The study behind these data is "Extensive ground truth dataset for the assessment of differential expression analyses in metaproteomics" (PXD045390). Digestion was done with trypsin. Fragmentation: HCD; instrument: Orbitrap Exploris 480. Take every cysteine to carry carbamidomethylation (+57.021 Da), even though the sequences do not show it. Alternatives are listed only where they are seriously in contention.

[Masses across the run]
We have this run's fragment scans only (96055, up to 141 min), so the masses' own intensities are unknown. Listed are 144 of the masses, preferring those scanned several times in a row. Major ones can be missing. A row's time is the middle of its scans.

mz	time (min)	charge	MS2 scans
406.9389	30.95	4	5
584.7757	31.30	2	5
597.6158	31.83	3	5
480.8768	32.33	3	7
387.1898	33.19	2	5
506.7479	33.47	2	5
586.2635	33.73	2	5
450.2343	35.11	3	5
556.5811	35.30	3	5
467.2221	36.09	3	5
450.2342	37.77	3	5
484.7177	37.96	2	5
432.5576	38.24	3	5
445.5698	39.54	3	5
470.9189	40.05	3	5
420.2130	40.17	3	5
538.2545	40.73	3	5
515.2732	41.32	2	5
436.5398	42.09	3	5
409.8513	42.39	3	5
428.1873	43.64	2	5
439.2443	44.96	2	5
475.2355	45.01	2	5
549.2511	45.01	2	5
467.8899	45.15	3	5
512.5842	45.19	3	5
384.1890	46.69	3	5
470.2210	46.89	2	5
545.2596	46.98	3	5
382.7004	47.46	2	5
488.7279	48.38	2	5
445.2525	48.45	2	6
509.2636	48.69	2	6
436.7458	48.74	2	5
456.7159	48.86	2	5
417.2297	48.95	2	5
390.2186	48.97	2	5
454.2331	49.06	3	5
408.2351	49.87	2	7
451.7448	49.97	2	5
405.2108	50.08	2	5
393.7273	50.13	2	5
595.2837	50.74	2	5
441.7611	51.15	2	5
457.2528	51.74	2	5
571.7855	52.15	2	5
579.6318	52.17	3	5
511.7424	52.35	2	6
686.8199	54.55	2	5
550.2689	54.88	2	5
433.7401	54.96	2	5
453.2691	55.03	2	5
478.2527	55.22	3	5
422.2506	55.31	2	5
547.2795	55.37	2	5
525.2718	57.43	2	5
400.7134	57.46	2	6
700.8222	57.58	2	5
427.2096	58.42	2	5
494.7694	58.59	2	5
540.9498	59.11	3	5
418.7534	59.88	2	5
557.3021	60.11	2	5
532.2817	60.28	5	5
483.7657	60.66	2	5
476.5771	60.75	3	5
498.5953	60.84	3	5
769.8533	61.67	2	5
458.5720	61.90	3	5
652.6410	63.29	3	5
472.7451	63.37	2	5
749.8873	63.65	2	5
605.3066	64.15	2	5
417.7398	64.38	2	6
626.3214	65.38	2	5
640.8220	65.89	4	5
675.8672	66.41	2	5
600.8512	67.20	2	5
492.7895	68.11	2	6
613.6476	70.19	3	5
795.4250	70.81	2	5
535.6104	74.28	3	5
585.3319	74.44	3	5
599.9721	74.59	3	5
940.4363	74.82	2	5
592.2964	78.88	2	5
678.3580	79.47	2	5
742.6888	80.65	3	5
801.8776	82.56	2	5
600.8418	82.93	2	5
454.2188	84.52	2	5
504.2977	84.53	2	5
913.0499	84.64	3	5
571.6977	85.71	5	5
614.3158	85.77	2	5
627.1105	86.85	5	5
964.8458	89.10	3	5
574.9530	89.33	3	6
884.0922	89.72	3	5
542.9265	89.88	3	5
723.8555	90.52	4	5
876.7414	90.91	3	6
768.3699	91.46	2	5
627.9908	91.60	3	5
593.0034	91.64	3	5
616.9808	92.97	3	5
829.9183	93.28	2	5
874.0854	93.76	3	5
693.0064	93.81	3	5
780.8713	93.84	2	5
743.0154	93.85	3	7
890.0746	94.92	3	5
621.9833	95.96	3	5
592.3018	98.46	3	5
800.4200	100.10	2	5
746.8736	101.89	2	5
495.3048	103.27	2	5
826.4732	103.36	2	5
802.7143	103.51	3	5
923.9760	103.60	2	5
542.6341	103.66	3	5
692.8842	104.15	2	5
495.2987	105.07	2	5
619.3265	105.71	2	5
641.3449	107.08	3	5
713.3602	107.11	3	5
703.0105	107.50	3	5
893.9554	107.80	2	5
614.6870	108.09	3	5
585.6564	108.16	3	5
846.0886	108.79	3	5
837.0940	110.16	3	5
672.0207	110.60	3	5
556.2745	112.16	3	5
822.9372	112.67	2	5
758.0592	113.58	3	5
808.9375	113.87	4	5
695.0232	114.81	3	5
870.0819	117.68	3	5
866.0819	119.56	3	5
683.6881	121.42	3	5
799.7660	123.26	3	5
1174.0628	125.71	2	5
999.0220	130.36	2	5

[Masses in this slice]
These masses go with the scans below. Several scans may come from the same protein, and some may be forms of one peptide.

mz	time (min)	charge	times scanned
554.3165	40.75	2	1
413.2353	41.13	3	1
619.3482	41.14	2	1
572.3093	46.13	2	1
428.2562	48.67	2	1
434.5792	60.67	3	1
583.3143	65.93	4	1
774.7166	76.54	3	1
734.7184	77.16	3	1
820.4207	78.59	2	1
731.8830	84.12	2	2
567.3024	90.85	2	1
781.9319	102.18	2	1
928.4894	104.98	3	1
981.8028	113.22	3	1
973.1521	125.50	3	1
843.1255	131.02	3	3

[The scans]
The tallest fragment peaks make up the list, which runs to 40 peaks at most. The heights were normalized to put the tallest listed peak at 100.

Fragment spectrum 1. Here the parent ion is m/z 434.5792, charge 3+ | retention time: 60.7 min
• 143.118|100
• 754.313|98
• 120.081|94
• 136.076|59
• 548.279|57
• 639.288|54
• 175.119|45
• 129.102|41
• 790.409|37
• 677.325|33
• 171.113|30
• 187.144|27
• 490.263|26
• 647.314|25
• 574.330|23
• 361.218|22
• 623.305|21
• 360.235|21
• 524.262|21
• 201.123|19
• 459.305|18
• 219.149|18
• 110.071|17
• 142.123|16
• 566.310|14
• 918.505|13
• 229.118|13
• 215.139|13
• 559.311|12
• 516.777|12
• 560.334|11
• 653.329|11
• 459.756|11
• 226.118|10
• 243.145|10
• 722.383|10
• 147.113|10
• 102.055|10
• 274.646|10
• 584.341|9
Sequence: AVVNKLEPFER 99%
Peaks accounted for: {"102.055": "imm. E", "120.081": "imm. F", "143.118": "a_2", "171.113": "b_2", "175.119": "y_1", "226.118": "y_3(2+)", "243.145": "internal NK", "274.646": "y_4(2+)", "459.756": "y_7(2+)", "516.777": "y_8(2+)", "548.279": "y_4", "566.310": "y_9(2+)", "677.325": "y_5", "790.409": "y_6", "918.505": "y_7"}

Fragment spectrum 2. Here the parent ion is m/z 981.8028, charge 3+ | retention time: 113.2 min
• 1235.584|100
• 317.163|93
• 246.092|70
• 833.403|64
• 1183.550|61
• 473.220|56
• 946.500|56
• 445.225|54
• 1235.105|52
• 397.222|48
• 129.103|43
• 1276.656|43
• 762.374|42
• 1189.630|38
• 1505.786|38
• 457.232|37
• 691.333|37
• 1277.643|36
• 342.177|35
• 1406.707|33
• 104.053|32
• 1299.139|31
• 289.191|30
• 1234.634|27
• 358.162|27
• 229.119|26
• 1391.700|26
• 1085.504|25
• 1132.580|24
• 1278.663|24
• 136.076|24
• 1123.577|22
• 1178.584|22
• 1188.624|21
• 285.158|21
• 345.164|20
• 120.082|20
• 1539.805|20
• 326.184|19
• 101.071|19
Sequence: MGGVGAPDNLEMGHLTQTWLAASDAEAAK isolated at M+2 90%
Peaks accounted for: {"101.071": "imm. Q", "104.053": "imm. M", "129.103": "y_1-H2O", "246.092": "b_3", "285.158": "internal GVGA", "289.191": "y_3", "345.164": "b_4", "445.225": "a_6", "473.220": "b_6", "691.333": "y_7", "762.374": "y_8", "833.403": "y_9", "946.500": "y_10", "1132.580": "y_11", "1235.105": "y_23(2+)", "1299.139": "y_25(2+)"}

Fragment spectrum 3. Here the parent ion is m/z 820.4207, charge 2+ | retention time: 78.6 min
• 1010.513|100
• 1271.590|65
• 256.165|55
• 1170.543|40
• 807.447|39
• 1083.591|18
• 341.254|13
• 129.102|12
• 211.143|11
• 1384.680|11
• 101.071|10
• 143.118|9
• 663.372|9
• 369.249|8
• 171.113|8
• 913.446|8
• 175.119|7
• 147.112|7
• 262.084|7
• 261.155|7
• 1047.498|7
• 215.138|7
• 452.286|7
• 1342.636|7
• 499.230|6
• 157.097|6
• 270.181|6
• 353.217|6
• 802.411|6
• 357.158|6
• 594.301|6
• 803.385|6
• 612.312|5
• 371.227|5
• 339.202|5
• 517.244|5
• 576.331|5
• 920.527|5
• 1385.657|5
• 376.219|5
Sequence: VGVITCPSYSSLTQK 99%
Peaks accounted for: {"101.071": "imm. Q", "129.102": "a_2", "147.112": "y_1", "157.097": "b_2", "215.138": "internal IT", "256.165": "b_3", "262.084": "internal TC", "270.181": "internal GVI", "341.254": "a_4", "369.249": "b_4", "371.227": "internal GVIT", "376.219": "y_3", "452.286": "b_5-H2O", "576.331": "y_5", "612.312": "b_6-H2O", "663.372": "y_6", "1010.513": "y_9", "1170.543": "y_10", "1271.590": "y_11", "1384.680": "y_12"}

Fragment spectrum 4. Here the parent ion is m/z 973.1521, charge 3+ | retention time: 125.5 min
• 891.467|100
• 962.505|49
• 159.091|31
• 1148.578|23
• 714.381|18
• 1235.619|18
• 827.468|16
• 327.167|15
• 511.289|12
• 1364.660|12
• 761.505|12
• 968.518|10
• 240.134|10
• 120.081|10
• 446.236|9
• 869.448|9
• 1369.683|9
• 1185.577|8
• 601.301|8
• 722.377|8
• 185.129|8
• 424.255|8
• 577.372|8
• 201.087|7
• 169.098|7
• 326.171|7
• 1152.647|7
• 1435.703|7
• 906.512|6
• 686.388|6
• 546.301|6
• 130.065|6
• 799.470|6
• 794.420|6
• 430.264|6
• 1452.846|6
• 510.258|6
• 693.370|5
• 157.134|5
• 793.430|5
Sequence: AIPAASPGGALFVCGLAESWAPTFTAAGAR 90%
Peaks accounted for: {"120.081": "imm. F", "157.134": "a_2", "159.091": "imm. W", "169.098": "internal PA", "185.129": "b_2", "201.087": "internal AE", "240.134": "internal PAA", "327.167": "internal PAAS", "424.255": "b_5", "446.236": "y_9(2+)", "511.289": "b_6", "546.301": "y_6", "693.370": "y_7", "722.377": "b_9", "793.430": "b_10", "794.420": "y_8", "891.467": "y_9", "906.512": "b_11", "962.505": "y_10", "1148.578": "y_11", "1152.647": "b_13", "1235.619": "y_12", "1364.660": "y_13", "1369.683": "b_15", "1435.703": "y_14"}

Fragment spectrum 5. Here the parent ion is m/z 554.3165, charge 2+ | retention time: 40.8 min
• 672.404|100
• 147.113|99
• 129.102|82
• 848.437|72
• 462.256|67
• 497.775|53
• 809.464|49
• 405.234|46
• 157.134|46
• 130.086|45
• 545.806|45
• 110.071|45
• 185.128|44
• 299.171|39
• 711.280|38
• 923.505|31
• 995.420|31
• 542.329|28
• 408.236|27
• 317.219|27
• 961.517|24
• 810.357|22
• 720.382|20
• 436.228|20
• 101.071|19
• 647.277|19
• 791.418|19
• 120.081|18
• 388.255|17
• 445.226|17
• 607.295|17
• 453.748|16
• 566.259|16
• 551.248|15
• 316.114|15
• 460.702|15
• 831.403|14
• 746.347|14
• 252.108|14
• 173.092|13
Sequence: LANHGNIAGIK 99%
Peaks accounted for: {"110.071": "imm. H", "129.102": "y_1-H2O", "130.086": "y_1-NH3", "147.113": "y_1", "157.134": "a_2", "185.128": "b_2", "252.108": "internal NH", "299.171": "b_3", "317.219": "y_3", "388.255": "y_4", "405.234": "y_8(2+)", "408.236": "a_4", "436.228": "b_4", "453.748": "y_9-NH3(2+)", "462.256": "y_9(2+)", "497.775": "y_10(2+)", "545.806": "precursor-NH3(2+)", "607.295": "b_6", "672.404": "y_7", "720.382": "b_7", "791.418": "b_8", "809.464": "y_8", "831.403": "b_9-NH3", "848.437": "b_9", "923.505": "y_9", "961.517": "b_10"}

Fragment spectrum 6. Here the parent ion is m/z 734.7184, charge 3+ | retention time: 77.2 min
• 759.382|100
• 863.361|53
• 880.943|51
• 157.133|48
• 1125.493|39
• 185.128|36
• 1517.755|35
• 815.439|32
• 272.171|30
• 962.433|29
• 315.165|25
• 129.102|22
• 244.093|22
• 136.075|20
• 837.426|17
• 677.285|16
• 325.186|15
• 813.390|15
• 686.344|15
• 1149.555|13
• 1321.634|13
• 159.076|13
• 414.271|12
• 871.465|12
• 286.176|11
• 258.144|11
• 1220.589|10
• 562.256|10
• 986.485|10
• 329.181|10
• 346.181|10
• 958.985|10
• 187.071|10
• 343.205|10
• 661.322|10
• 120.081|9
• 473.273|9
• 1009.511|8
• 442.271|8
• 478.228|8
Sequence: ALTGVSGVPVTAYDGKGEVEPR 99%
Peaks accounted for: {"136.075": "imm. Y", "157.133": "a_2", "159.076": "internal TG", "185.128": "b_2", "258.144": "internal TGV", "272.171": "y_2", "286.176": "b_3", "315.165": "y_5(2+)", "325.186": "b_4-H2O", "661.322": "y_12(2+)", "686.344": "y_6", "759.382": "y_14(2+)", "837.426": "y_16(2+)", "871.465": "y_8", "880.943": "y_17(2+)", "958.985": "y_19(2+)", "986.485": "y_9", "1009.511": "y_20(2+)", "1149.555": "y_10", "1220.589": "y_11", "1321.634": "y_12", "1517.755": "y_14"}
Another precursor seems to contribute: GEGVYVWDTDGNR (2+, m/z 734.32): b_2 187.071, b_3 244.093, y_3 346.181, y_5 562.256, y_6 677.285, y_7 863.361, y_8 962.433, y_9 1125.493

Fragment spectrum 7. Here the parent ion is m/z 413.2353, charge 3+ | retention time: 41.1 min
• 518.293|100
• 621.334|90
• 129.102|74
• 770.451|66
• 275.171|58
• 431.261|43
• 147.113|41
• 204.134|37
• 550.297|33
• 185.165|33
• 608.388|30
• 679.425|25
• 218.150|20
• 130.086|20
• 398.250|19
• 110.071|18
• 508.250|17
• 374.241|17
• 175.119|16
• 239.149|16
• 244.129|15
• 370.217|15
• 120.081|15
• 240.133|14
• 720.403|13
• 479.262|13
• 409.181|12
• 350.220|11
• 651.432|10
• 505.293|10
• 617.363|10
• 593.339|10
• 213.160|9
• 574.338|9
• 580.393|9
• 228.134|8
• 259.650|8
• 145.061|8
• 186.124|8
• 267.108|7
Sequence: IVHEAAVSGVAGK 65%; alternatively LVHEAAVSGVAGK 30%
Mass alone cannot separate the I and L versions.
Peaks accounted for (first sequence): {"110.071": "imm. H", "129.102": "y_1-H2O", "130.086": "y_1-NH3", "145.061": "internal SG", "147.113": "y_1", "185.165": "a_2", "186.124": "y_2-H2O", "204.134": "y_2", "213.160": "b_2", "228.134": "internal GVA", "240.133": "b_4(2+)", "244.129": "internal VSG", "259.650": "y_6(2+)", "267.108": "internal HE", "275.171": "y_3", "350.220": "b_3", "374.241": "y_4", "409.181": "internal HEAA", "431.261": "y_5", "479.262": "b_4", "518.293": "y_6", "550.297": "b_5", "593.339": "a_6", "617.363": "y_7", "621.334": "b_6", "720.403": "b_7"}

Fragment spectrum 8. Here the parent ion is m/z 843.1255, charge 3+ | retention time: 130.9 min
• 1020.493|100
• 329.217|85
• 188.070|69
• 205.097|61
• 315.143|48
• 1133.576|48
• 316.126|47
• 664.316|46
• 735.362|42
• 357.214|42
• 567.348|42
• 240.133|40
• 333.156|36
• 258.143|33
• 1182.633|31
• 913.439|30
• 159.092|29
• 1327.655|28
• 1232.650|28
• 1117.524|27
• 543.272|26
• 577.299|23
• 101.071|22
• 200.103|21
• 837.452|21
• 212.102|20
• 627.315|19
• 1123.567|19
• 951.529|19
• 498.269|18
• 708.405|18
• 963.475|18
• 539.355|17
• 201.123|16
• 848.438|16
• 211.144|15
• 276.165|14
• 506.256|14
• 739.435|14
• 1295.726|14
Sequence: ASALAEISPTALGIVIGDLASATETR 90%
Peaks accounted for: {"212.102": "b_3-H2O", "276.165": "y_2", "506.256": "y_4", "543.272": "b_6", "577.299": "y_5", "664.316": "y_6", "735.362": "y_7", "837.452": "precursor-NH3(3+)", "848.438": "y_8", "963.475": "y_9", "1020.493": "y_10", "1133.576": "y_11", "1182.633": "b_13", "1232.650": "y_12", "1295.726": "b_14"}

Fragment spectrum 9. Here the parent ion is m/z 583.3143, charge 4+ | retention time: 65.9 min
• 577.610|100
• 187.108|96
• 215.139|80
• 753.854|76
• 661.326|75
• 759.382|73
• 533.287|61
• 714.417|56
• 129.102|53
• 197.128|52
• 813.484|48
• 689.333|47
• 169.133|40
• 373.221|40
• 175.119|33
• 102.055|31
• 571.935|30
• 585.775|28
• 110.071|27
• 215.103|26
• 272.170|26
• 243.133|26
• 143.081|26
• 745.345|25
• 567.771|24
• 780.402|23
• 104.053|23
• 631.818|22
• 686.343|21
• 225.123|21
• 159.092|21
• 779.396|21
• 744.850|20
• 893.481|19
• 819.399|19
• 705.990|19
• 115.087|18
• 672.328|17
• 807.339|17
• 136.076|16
Compared with scan 6, the neutral mass is about 128.09 Da heavier. Recurring here: that scan's y_2, y_6, y_12(2+) and y_14(2+).
Sequence: KALTGVSGVPVTAYDGKGEVEPR 90%
Peaks accounted for: {"102.055": "imm. E", "136.076": "imm. Y", "175.119": "y_1", "272.170": "y_2", "661.326": "y_12(2+)", "686.343": "y_6", "714.417": "b_8", "759.382": "y_14(2+)", "813.484": "b_9"}

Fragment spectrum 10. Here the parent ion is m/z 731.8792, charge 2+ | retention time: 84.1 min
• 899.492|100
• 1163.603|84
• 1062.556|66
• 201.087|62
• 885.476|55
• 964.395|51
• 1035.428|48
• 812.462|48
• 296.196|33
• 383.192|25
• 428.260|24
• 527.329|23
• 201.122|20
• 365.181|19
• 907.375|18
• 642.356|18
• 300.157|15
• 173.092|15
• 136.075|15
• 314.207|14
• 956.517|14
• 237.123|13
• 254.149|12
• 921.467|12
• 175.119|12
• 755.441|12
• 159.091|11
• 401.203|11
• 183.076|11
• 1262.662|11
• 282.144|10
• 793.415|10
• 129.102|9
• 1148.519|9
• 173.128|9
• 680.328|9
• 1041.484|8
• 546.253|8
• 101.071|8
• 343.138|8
Sequence: EAVTYSGLDVGPVR 99%
Peaks accounted for: {"136.075": "imm. Y", "173.092": "a_2", "175.119": "y_1", "183.076": "b_2-H2O", "201.087": "b_2", "254.149": "internal VGP", "282.144": "b_3-H2O", "300.157": "b_3", "383.192": "b_4-H2O", "401.203": "b_4", "428.260": "y_4", "527.329": "y_5", "546.253": "b_5-H2O", "642.356": "y_6", "755.441": "y_7", "812.462": "y_8", "899.492": "y_9", "1062.556": "y_10", "1163.603": "y_11", "1262.662": "y_12"}
Another precursor seems to contribute: LSLIAGPCQMESR (2+, m/z 731.36): b_2 201.122, b_3 314.207, y_7 907.375, y_8 964.395, y_9 1035.428, y_10 1148.519

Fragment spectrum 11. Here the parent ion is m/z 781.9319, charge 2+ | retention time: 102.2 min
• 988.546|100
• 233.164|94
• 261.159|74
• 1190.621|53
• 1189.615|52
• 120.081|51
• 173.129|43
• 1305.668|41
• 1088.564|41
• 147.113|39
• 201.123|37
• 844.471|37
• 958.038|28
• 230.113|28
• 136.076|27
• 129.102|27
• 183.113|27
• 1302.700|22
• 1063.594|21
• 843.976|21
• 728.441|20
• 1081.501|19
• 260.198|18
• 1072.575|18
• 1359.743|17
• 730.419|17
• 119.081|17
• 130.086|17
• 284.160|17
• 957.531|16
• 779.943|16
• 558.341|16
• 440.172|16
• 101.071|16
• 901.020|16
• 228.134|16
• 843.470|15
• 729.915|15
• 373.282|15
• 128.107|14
Sequence: IFITGSTDGLGLAAAR 90%
Peaks accounted for: {"120.081": "imm. F", "228.134": "internal GLG", "233.164": "a_2", "261.159": "b_2", "558.341": "y_6", "728.441": "y_8", "843.470": "y_9", "1088.564": "y_12", "1189.615": "y_13", "1190.621": "y_13 M+1", "1302.700": "y_14"}

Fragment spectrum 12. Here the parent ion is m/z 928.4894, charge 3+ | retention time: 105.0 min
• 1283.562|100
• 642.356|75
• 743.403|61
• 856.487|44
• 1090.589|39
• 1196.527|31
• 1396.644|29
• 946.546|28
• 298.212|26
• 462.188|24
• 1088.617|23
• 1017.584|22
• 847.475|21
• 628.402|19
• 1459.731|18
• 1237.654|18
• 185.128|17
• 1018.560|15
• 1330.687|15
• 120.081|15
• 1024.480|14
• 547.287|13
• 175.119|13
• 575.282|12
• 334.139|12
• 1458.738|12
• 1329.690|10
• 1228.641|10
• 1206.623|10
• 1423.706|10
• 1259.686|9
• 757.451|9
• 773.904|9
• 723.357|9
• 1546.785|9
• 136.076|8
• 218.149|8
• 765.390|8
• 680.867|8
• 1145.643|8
Sequence: VAAAGIHNIVAAGNTGEFYALTPQEIR 99%
Peaks accounted for: {"120.081": "imm. F", "136.076": "imm. Y", "175.119": "y_1", "334.139": "internal GEF", "642.356": "y_5", "680.867": "b_15(2+)", "743.403": "y_6", "765.390": "b_17-NH3(2+)", "773.904": "b_17(2+)", "847.475": "b_9", "856.487": "y_7", "946.546": "b_10", "1017.584": "b_11", "1088.617": "b_12", "1090.589": "y_9", "1145.643": "b_13", "1237.654": "y_10", "1259.686": "b_14", "1423.706": "y_12", "1546.785": "b_17"}
Another precursor seems to contribute: AILVETDDQIEPLTVAK (2+, m/z 928.01): b_2 185.128, y_2 218.149, b_3 298.212, y_6 628.402, y_11 1228.641, y_12 1329.690, y_13 1458.738

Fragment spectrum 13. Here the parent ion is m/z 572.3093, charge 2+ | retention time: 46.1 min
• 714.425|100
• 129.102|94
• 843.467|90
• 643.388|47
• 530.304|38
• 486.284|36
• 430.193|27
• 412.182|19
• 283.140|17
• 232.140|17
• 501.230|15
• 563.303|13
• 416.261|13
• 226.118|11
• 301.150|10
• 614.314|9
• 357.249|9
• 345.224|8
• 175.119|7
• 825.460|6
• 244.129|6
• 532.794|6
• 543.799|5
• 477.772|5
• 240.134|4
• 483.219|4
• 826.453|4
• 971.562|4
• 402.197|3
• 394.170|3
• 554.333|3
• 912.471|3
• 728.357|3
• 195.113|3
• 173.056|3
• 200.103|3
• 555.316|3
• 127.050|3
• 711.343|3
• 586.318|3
Sequence: SIADQVNAIGR 65%; alternatively none of these 35%
Peaks accounted for: {"175.119": "y_1", "232.140": "y_2", "345.224": "y_3", "416.261": "y_4", "530.304": "y_5", "563.303": "precursor-H2O(2+)", "586.318": "a_6", "614.314": "b_6", "728.357": "b_7", "912.471": "b_9"}

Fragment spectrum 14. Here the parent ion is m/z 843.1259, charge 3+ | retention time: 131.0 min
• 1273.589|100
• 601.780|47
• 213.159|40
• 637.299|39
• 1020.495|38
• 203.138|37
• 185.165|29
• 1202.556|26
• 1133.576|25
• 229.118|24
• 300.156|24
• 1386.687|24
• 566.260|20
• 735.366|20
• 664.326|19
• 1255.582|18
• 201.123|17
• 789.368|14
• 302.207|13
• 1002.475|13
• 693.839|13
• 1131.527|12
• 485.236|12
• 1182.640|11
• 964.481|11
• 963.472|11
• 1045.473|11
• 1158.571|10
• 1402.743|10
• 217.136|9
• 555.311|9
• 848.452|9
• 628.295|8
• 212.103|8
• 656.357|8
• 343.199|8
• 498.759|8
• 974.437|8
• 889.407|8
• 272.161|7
The same precursor as scan 8 and at about the same time. Shared peaks include that scan's b_13, y_6, y_7, y_8, y_9, y_10 and y_11.
Sequence: ASALAEISPTALGIVIGDLASATETR 90%
Peaks accounted for: {"212.103": "b_3-H2O", "272.161": "internal SAL", "300.156": "internal DLA", "343.199": "b_4", "656.357": "b_7", "664.326": "y_6", "735.366": "y_7", "848.452": "y_8", "963.472": "y_9", "964.481": "y_9 M+1", "1002.475": "y_10-H2O", "1020.495": "y_10", "1133.576": "y_11", "1182.640": "b_13", "1402.743": "y_14"}

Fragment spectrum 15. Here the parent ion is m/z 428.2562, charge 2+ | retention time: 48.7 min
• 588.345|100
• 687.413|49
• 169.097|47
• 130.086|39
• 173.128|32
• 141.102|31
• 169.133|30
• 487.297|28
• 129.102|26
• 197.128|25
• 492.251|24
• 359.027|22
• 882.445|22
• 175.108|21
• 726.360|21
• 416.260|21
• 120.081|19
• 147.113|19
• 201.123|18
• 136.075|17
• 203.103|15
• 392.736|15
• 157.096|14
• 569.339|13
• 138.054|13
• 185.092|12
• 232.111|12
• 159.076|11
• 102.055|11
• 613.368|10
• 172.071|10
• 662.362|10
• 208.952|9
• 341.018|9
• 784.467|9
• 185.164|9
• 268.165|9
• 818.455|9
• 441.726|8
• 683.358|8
Sequence: APVTAAIGR 99%
Peaks accounted for: {"141.102": "a_2", "169.097": "b_2", "268.165": "b_3", "392.736": "y_8(2+)", "416.260": "y_4", "487.297": "y_5", "588.345": "y_6", "687.413": "y_7", "784.467": "y_8"}

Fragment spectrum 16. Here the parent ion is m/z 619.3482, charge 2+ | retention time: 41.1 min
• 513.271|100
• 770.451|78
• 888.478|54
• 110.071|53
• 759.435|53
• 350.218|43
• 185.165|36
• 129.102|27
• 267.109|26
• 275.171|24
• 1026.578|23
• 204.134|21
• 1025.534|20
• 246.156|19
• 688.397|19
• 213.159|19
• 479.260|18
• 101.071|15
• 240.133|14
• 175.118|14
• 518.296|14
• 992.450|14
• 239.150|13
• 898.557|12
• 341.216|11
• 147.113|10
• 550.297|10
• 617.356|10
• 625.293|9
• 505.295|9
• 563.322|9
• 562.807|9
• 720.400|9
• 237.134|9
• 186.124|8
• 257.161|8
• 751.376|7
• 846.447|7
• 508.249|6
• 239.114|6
Sequence: IVHEAAVSGVAGK 65%; alternatively LVHEAAVSGVAGK 30%
Mass alone cannot separate the I and L versions.
Peaks accounted for (first sequence): {"110.071": "imm. H", "129.102": "y_1-H2O", "147.113": "y_1", "185.165": "a_2", "186.124": "y_2-H2O", "204.134": "y_2", "213.159": "b_2", "237.134": "internal VH", "239.114": "internal HE-CO", "257.161": "y_3-H2O", "267.109": "internal HE", "275.171": "y_3", "350.218": "b_3", "479.260": "b_4", "513.271": "y_11(2+)", "518.296": "y_6", "550.297": "b_5", "562.807": "y_12(2+)", "617.356": "y_7", "688.397": "y_8", "720.400": "b_7", "759.435": "y_9", "846.447": "b_9-H2O", "888.478": "y_10", "1025.534": "y_11"}

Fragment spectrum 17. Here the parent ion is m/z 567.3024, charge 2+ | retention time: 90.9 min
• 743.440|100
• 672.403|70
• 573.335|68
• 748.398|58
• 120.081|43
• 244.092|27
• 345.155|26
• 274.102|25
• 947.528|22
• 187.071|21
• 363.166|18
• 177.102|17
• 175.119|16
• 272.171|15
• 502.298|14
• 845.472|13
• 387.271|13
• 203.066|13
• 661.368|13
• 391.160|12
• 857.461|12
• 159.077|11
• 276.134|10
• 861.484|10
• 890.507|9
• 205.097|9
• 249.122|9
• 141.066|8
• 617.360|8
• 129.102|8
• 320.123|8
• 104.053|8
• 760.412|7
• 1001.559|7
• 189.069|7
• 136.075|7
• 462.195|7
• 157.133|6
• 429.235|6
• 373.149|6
Sequence: ADGFAVADIVR 99%
Peaks accounted for: {"120.081": "imm. F", "159.077": "a_2", "175.119": "y_1", "177.102": "internal GF-CO", "187.071": "b_2", "205.097": "internal GF", "244.092": "b_3", "276.134": "internal GFA", "320.123": "internal DGF", "363.166": "a_4", "373.149": "b_4-H2O", "387.271": "y_3", "391.160": "b_4", "462.195": "b_5", "502.298": "y_4", "573.335": "y_5", "672.403": "y_6", "743.440": "y_7", "890.507": "y_8", "947.528": "y_9"}

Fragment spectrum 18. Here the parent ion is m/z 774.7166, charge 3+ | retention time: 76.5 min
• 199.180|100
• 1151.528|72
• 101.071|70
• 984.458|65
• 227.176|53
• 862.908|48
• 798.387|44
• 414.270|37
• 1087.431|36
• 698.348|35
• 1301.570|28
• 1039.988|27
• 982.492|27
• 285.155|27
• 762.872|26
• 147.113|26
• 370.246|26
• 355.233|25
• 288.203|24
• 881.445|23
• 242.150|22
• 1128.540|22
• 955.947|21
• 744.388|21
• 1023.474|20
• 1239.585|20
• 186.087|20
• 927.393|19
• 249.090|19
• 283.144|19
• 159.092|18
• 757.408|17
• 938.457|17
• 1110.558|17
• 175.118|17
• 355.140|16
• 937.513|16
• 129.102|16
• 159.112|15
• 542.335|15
Sequence: LLQGWEAEGDIQTHSDQPAVK 99%
Peaks accounted for: {"101.071": "imm. Q", "129.102": "y_1-H2O", "147.113": "y_1", "159.092": "imm. W", "159.112": "y_3(2+)", "186.087": "internal QG", "199.180": "a_2", "227.176": "b_2", "242.150": "internal LQ", "355.233": "b_3", "414.270": "y_4", "542.335": "y_5", "698.348": "y_13(2+)", "744.388": "y_7", "762.872": "y_14(2+)", "798.387": "y_15(2+)", "862.908": "y_16(2+)", "881.445": "y_8", "955.947": "y_17(2+)", "982.492": "y_9", "984.458": "y_18(2+)", "1039.988": "y_19-NH3(2+)", "1110.558": "y_10"}

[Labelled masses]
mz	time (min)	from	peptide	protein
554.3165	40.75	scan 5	LANHGNIAGIK	Dihydropicolinate synthase (Q1M341)
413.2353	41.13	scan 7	IVHEAAVSGVAGK (I or L uncertain)	Dihydropicolinate synthase (Q1M341)
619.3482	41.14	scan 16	IVHEAAVSGVAGK (I or L uncertain)	Dihydropicolinate synthase (Q1M341)
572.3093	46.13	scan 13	SIADQVNAIGR (uncertain)	a variant or close relative of Ketoreductase (Q1MKA5), if the peptide is right
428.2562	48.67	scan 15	APVTAAIGR	Dihydropicolinate synthase (Q1M341)
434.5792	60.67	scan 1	AVVNKLEPFER	Dihydropicolinate synthase (Q1M341)
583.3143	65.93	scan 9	KALTGVSGVPVTAYDGKGEVEPR	Dihydropicolinate synthase (Q1M341)
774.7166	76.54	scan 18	LLQGWEAEGDIQTHSDQPAVK	Dihydropicolinate synthase (Q1M341)
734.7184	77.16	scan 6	ALTGVSGVPVTAYDGKGEVEPR	Dihydropicolinate synthase (Q1M341)
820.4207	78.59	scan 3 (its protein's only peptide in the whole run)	VGVITCPSYSSLTQK	Aminomethyltransferase/glycine cleavage protein (Q1M5I4) (rests on one peptide)
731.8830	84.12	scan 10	EAVTYSGLDVGPVR	Dihydropicolinate synthase (Q1M341)
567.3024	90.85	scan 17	ADGFAVADIVR	Dihydropicolinate synthase (Q1M341)
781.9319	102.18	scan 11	IFITGSTDGLGLAAAR	Ketoreductase (Q1MKA5)
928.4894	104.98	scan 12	VAAAGIHNIVAAGNTGEFYALTPQEIR	Dihydropicolinate synthase (Q1M341)
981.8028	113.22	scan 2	MGGVGAPDNLEMGHLTQTWLAASDAEAAK isolated at M+2	Ketoreductase (Q1MKA5)
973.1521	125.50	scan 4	AIPAASPGGALFVCGLAESWAPTFTAAGAR	Dihydropicolinate synthase (Q1M341)
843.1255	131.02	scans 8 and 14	ASALAEISPTALGIVIGDLASATETR	Ketoreductase (Q1MKA5)

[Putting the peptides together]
- Scans 1, 4, 5, 6, 7, 9, 10, 12, 15, 16, 17 and 18: 11 peptides of Dihydropicolinate synthase (pRL120776, Q1M341, Rhizobium johnstonii). These scans cover residues 8-30, 39-87, 143-164, 176-205, 236-246, 262-275 and 293-313 of its 316 residues.
- Scans 2, 8, 11 and 14: 3 peptides of Ketoreductase (RL1104, Q1MKA5, Rhizobium johnstonii). These scans cover residues 4-19, 38-63 and 187-215 of its 259 residues. Scan 13 may belong here too.